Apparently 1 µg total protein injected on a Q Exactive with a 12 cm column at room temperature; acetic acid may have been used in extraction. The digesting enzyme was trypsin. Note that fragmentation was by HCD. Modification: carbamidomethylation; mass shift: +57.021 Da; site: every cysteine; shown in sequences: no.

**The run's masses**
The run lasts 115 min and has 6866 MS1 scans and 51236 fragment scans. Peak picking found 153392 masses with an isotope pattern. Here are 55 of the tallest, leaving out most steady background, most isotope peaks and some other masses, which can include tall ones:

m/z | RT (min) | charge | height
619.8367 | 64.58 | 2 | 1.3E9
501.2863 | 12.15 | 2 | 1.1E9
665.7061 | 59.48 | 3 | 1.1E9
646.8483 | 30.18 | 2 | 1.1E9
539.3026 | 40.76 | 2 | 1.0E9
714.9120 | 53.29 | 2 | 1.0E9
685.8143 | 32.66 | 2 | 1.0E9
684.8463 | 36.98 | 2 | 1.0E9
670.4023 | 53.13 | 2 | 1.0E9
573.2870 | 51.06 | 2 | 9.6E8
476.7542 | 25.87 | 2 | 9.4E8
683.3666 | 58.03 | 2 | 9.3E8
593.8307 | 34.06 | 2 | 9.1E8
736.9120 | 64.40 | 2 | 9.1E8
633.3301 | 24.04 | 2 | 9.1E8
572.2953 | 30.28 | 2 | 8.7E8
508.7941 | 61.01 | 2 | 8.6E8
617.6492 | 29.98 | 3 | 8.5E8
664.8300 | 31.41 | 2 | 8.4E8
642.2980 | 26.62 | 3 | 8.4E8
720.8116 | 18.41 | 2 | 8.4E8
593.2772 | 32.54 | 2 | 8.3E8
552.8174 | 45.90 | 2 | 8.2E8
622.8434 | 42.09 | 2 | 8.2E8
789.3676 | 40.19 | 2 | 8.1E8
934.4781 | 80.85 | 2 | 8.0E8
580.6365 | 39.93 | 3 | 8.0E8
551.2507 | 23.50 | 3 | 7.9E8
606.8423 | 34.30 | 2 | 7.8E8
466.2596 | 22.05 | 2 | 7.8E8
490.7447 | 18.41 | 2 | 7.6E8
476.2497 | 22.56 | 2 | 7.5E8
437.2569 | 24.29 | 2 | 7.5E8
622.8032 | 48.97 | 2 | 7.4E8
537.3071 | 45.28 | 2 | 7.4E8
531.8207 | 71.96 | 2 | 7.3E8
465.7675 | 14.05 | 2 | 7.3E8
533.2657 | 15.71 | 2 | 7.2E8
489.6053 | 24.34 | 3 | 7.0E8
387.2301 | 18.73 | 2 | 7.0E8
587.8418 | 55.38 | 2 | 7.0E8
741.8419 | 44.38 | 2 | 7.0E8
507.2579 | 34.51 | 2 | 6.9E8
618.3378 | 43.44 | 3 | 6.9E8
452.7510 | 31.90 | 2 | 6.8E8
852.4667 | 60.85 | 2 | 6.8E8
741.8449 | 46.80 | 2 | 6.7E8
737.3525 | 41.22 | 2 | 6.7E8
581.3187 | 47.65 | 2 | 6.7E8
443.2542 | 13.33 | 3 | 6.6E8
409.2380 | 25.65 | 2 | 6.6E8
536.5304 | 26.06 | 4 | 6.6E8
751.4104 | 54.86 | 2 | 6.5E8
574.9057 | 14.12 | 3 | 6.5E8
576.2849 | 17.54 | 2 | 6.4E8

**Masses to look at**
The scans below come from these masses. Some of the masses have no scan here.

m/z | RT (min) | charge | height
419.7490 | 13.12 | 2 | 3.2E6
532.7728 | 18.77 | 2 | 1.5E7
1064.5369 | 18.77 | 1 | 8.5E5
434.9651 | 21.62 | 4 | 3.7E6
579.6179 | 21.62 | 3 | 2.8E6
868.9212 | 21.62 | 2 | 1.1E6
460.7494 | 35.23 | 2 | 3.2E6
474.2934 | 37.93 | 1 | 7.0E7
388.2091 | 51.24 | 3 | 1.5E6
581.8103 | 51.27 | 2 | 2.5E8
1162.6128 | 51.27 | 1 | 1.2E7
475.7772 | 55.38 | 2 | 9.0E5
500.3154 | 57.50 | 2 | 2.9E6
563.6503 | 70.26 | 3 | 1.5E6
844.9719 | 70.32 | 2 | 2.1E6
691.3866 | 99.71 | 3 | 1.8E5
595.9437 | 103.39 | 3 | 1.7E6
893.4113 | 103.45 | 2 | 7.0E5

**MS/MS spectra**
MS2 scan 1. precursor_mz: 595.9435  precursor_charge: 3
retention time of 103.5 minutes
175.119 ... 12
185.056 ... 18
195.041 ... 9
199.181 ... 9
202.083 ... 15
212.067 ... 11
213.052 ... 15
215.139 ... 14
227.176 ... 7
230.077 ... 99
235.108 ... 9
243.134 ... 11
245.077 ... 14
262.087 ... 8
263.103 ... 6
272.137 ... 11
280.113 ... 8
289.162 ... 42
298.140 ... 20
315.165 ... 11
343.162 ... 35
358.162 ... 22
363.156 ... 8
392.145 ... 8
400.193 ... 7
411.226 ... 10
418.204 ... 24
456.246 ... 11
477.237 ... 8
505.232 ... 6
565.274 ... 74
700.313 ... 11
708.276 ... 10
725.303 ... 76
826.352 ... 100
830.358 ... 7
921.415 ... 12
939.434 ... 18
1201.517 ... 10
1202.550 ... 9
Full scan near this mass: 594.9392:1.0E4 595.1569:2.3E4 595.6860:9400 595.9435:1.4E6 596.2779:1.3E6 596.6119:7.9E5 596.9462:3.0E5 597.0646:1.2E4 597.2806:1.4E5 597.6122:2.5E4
Assigned peaks: y1 at 175.119, y2 at 289.162, y3 at 418.204, y4 at 565.274, y5 at 725.303, y5²⁺ at 363.156, y6 at 826.352, y7 at 939.434, b2 at 230.077, b3 at 343.162, b4 at 456.246, b6 at 700.313, y2-NH3 at 272.137, y3-H2O at 400.193, y5-NH3 at 708.276, b2-H2O at 212.067, b2-NH3 at 213.052, b7-NH3 at 830.358, a2 at 202.083, a3 at 315.165, int. IL-CO at 199.181, int. LT at 215.139, int. IL at 227.176, int. DF-CO at 235.108, int. LE at 243.134, int. ED at 245.077, int. TC at 262.087, int. DF at 263.103, int. LED at 358.162, int. EDF at 392.145, int. DFLT at 477.237, int. LEDF at 505.232
Best candidate: DNILEDFLTCFENR, probability 99%

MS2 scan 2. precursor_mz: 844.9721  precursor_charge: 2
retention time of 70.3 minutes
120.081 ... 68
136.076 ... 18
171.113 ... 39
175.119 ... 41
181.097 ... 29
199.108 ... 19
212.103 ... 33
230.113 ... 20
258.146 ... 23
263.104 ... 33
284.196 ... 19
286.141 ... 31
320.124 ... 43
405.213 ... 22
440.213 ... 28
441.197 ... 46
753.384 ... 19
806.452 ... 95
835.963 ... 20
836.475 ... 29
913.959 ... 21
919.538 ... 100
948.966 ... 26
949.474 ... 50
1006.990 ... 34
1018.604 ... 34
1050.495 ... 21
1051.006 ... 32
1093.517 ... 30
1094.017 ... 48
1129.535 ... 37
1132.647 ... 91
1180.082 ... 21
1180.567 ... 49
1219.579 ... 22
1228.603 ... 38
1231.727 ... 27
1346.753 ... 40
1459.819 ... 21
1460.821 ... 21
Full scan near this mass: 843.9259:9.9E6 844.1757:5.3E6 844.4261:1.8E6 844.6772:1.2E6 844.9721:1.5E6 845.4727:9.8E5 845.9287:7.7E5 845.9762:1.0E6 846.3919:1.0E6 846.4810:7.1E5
Assigned peaks: y1 at 175.119, y7 at 806.452, y8 at 919.538, y9 at 1018.604, y10 at 1132.647, y11 at 1231.727, y12 at 1346.753, y13 at 1459.819, b2 at 230.113, b2-H2O at 212.103, b4-H2O at 440.213, b4-NH3 at 441.197, b7-NH3 at 753.384, p-H2O²⁺ at 835.963, int. LG at 171.113, immonium F at 120.081, y13 M+1 at 1460.821
Best candidate: QTIDVNVLGTFNVIR, probability 99%

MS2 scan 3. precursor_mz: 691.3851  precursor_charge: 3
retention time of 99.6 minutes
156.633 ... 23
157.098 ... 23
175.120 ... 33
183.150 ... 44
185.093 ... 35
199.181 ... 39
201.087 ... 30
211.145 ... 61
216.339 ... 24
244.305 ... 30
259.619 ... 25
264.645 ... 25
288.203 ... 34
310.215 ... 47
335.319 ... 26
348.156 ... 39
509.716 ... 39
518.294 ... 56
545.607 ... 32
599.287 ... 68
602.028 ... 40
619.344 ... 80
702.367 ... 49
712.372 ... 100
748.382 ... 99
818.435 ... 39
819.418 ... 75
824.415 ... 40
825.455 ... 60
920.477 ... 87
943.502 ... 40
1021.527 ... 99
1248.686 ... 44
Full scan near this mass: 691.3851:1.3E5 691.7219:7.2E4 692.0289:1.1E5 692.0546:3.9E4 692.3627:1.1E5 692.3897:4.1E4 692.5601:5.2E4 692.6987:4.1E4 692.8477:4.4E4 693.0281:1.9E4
Assigned peaks: y1 at 175.120, y2 at 288.203, y4 at 518.294, y5 at 619.344, y6 at 748.382, y7 at 819.418, y8 at 920.477, y9 at 1021.527, b7 at 825.455, a2 at 199.181, int. LP-CO at 183.150, int. AE at 201.087, int. LP at 211.145, int. PIV at 310.215, int. PIVCE at 599.287, int. PIVCEL at 712.372
Best candidate: LLPIVCELLTTAETTEIR, probability 99%

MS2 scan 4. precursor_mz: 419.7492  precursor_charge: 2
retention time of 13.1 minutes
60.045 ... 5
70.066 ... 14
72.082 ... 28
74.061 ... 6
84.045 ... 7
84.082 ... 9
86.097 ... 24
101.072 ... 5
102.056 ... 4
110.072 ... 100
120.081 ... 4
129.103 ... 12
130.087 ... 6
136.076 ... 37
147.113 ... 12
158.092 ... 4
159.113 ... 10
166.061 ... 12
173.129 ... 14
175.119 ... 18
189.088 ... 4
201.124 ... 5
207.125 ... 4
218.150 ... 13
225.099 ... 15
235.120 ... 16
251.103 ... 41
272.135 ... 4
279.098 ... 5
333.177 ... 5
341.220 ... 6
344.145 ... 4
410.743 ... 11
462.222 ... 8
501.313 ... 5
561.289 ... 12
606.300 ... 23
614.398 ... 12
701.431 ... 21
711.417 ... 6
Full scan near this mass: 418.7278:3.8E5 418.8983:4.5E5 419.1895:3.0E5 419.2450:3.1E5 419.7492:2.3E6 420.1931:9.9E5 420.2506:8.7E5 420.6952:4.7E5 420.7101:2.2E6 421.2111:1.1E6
Assigned peaks: y1 at 175.119, y4 at 501.313, y5 at 614.398, y6 at 701.431, b2 at 225.099, y1-NH3 at 158.092, y2-NH3 at 272.135, p-H2O²⁺ at 410.743, int. SL-CO at 173.129, int. SL at 201.124, immonium S at 60.045, immonium V at 72.082, immonium L/I at 86.097, immonium H at 110.072
Best candidate: HSLVLNR, probability 98%

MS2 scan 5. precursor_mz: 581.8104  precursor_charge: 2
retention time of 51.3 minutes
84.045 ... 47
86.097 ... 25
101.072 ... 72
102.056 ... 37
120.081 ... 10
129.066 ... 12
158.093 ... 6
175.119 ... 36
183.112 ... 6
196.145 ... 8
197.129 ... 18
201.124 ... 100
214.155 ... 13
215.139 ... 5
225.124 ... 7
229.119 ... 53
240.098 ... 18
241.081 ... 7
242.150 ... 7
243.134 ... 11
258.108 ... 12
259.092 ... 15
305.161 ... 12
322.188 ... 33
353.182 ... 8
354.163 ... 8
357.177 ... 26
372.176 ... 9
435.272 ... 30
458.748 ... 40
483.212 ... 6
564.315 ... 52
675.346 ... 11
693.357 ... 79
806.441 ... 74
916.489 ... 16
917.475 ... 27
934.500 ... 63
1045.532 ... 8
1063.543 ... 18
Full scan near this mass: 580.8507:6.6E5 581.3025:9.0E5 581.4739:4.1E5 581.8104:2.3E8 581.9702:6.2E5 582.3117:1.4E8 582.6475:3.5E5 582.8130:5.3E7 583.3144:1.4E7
Assigned peaks: y1 at 175.119, y2 at 322.188, y3 at 435.272, y4 at 564.315, y5 at 693.357, y6 at 806.441, y7 at 934.500, y8 at 1063.543, b2 at 229.119, b3 at 357.177, y1-NH3 at 158.093, y2-NH3 at 305.161, y5-H2O at 675.346, y7-H2O at 916.489, y7-NH3 at 917.475, y7-H2O²⁺ at 458.748, y8-H2O at 1045.532, a2 at 201.124, int. QL-CO at 214.155, int. LE-CO at 215.139, int. LE-H2O at 225.124, int. EQ-H2O at 240.098, int. EE-H2O at 241.081, int. QL at 242.150, int. LE at 243.134, int. EQ at 258.108, int. EE at 259.092, int. LEE at 372.176, immonium E-H2O at 84.045, immonium L/I at 86.097, immonium Q at 101.072, immonium E at 102.056, immonium F at 120.081
Best candidate: VEQLEEIFR, probability 99%

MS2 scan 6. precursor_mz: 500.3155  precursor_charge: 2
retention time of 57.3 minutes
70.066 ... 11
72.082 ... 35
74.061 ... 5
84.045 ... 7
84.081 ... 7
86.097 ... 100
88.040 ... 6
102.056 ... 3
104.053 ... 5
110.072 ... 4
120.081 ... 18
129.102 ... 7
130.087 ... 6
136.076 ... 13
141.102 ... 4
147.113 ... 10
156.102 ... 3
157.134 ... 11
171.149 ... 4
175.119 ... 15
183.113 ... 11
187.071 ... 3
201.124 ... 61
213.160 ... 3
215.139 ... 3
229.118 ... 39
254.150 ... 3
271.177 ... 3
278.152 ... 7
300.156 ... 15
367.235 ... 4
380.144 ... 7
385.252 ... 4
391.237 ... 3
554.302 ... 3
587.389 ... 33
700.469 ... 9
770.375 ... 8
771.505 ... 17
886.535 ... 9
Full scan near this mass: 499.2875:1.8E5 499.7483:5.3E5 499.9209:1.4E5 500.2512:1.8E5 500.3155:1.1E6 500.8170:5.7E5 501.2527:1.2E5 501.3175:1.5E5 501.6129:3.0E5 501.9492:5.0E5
Assigned peaks: y1 at 175.119, y5 at 587.389, y6 at 700.469, y7 at 771.505, y8 at 886.535, b2 at 229.118, b3 at 300.156, y2-NH3 at 271.177, a2 at 201.124, int. DA at 187.071, int. IV at 213.160, immonium V at 72.082, immonium L/I at 86.097, immonium D at 88.040
Best candidate: LDAISIVLR, probability 99%

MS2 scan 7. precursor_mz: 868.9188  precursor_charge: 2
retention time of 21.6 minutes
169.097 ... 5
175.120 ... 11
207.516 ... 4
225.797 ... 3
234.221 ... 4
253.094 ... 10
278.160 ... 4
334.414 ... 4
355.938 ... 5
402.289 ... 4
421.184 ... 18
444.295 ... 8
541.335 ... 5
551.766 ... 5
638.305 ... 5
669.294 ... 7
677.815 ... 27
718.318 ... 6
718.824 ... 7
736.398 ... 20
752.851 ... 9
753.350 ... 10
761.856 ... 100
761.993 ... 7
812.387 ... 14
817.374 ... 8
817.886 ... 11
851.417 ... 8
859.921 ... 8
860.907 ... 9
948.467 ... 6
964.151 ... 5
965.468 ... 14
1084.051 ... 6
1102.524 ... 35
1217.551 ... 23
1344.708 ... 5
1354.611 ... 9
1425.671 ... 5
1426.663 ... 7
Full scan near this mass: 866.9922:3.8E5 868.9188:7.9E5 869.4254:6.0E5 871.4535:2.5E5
Assigned peaks: y1 at 175.120, y4 at 444.295, y6 at 736.398, y7 at 851.417, y8 at 965.468, y9 at 1102.524, y9²⁺ at 551.766, y10 at 1217.551, y11 at 1354.611, y11²⁺ at 677.815, y12 at 1425.671, y13²⁺ at 761.856, y14²⁺ at 812.387, y11-NH3²⁺ at 669.294, y13-H2O²⁺ at 752.851, y13-NH3²⁺ at 753.350, p-H2O²⁺ at 859.921, int. PA at 169.097, int. HD at 253.094, int. PAHD at 421.184, y12 M+1 at 1426.663
Best candidate: ITPAHDHNDYEVGIR, probability 90%

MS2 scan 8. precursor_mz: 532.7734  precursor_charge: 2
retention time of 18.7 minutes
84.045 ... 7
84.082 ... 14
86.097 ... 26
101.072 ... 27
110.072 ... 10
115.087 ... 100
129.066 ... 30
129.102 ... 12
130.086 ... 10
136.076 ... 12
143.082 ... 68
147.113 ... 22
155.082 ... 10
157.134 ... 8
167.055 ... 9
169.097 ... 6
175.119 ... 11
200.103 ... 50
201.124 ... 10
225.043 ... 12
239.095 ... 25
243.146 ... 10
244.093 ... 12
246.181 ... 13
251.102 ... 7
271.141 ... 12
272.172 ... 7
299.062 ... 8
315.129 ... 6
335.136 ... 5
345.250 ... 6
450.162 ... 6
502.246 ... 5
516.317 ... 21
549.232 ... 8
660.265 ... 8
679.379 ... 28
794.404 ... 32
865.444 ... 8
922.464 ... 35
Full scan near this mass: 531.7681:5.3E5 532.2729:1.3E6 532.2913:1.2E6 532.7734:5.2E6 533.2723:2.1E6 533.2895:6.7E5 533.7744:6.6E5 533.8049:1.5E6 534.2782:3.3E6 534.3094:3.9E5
Assigned peaks: y1 at 147.113, y2 at 246.181, y3 at 345.250, y5 at 516.317, y6 at 679.379, y7 at 794.404, y8 at 865.444, y9 at 922.464, b2 at 143.082, b3 at 200.103, b4 at 271.141, b6 at 549.232, y1-H2O at 129.102, y1-NH3 at 130.086, a2 at 115.087, a4 at 243.146, int. AG-CO at 101.072, int. AG at 129.066, int. GAD at 244.093, int. AGAD at 315.129, int. YGN at 335.136, int. DYGN at 450.162, immonium K-NH3 at 84.082, immonium Y at 136.076
Best candidate: AAGADYGNVVK, probability 99%

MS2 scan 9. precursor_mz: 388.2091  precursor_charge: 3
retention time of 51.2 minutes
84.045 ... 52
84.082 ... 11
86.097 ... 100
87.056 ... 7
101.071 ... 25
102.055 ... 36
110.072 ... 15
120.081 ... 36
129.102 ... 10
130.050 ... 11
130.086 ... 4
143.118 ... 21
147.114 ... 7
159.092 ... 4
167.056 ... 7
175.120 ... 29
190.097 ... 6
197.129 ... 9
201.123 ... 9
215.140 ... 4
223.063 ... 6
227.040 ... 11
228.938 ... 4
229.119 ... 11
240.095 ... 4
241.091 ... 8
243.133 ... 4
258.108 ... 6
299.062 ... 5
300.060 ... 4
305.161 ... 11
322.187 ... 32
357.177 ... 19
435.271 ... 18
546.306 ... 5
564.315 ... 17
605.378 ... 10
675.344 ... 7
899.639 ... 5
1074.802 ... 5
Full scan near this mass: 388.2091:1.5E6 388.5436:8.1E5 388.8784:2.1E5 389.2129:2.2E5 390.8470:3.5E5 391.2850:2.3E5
The same neutral mass as scan 5, in a different charge state and at about the same time. The peaks in common include that scan's b2, b3, y1, y2, y3 and y4.
Assigned peaks: y1 at 175.120, y2 at 322.187, y3 at 435.271, y4 at 564.315, b2 at 229.119, b3 at 357.177, y2-NH3 at 305.161, y4-H2O at 546.306, y5-H2O at 675.344, a2 at 201.123, int. LE-CO at 215.140, int. LE at 243.133, int. EQ at 258.108, immonium E-H2O at 84.045, immonium L/I at 86.097, immonium Q at 101.071, immonium E at 102.055, immonium F at 120.081
Best candidate: VEQLEEIFR, probability 99%

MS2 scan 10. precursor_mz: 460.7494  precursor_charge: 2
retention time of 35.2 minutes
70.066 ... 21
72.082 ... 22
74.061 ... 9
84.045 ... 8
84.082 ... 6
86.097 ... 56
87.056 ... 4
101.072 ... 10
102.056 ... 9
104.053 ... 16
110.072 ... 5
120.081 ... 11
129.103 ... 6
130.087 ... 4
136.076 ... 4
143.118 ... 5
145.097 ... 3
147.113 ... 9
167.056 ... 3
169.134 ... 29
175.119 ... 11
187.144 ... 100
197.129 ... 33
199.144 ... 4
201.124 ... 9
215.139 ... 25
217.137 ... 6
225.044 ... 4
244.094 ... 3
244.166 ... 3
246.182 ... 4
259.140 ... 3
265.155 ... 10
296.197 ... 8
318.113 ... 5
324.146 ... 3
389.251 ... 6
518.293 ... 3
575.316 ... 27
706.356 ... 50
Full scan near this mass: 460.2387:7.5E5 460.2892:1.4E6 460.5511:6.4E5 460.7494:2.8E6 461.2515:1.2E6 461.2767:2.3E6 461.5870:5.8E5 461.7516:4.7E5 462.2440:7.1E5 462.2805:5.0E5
Assigned peaks: y1 at 175.119, y3 at 389.251, y4 at 518.293, y5 at 575.316, y6 at 706.356, b2 at 215.139, y2-NH3 at 259.140, b2-H2O at 197.129, a1 at 74.061, a2 at 187.144, int. MGE at 318.113, immonium E-H2O at 84.045, immonium L/I at 86.097, immonium E at 102.056, immonium M at 104.053
Best candidate: TLMGELTR, probability 99%

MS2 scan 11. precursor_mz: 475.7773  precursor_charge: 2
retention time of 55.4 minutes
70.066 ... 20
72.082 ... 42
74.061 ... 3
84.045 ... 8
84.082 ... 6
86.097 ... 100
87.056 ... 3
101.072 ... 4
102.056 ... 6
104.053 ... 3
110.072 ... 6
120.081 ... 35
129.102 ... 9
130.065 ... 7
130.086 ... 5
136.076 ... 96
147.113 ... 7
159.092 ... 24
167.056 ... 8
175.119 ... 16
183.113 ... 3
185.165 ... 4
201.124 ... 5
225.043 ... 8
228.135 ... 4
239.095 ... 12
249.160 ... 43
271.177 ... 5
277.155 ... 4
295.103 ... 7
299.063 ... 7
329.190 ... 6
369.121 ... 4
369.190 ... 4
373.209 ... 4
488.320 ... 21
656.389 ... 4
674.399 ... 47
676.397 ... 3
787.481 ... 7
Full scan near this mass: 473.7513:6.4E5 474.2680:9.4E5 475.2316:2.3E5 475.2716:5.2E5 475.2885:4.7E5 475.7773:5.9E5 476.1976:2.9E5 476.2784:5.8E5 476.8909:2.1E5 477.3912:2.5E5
Assigned peaks: y1 at 175.119, y4 at 488.320, y5 at 674.399, y6 at 787.481, b2 at 277.155, y2-NH3 at 271.177, y5-H2O at 656.389, y5-NH3²⁺ at 329.190, a2 at 249.160, int. TV-H2O at 183.113, int. TV at 201.124, immonium V at 72.082, immonium T at 74.061, immonium L/I at 86.097, immonium Y at 136.076, immonium W at 159.092
Best candidate: YLWTVLR, probability 98%

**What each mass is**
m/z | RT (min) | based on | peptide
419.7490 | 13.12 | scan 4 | HSLVLNR
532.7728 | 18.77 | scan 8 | AAGADYGNVVK
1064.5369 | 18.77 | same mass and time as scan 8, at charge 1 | AAGADYGNVVK
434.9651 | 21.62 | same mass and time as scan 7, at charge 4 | ITPAHDHNDYEVGIR
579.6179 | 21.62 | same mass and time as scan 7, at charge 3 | ITPAHDHNDYEVGIR
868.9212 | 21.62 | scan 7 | ITPAHDHNDYEVGIR
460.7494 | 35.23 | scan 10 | TLMGELTR
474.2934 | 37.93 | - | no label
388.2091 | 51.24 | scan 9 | VEQLEEIFR
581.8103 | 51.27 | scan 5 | VEQLEEIFR
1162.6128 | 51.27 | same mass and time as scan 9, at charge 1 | VEQLEEIFR
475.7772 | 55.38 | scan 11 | YLWTVLR
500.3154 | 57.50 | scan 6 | LDAISIVLR
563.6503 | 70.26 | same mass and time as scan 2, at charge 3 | QTIDVNVLGTFNVIR
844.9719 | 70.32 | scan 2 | QTIDVNVLGTFNVIR
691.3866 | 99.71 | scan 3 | LLPIVCELLTTAETTEIR
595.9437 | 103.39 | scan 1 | DNILEDFLTCFENR
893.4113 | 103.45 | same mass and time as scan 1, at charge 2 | DNILEDFLTCFENR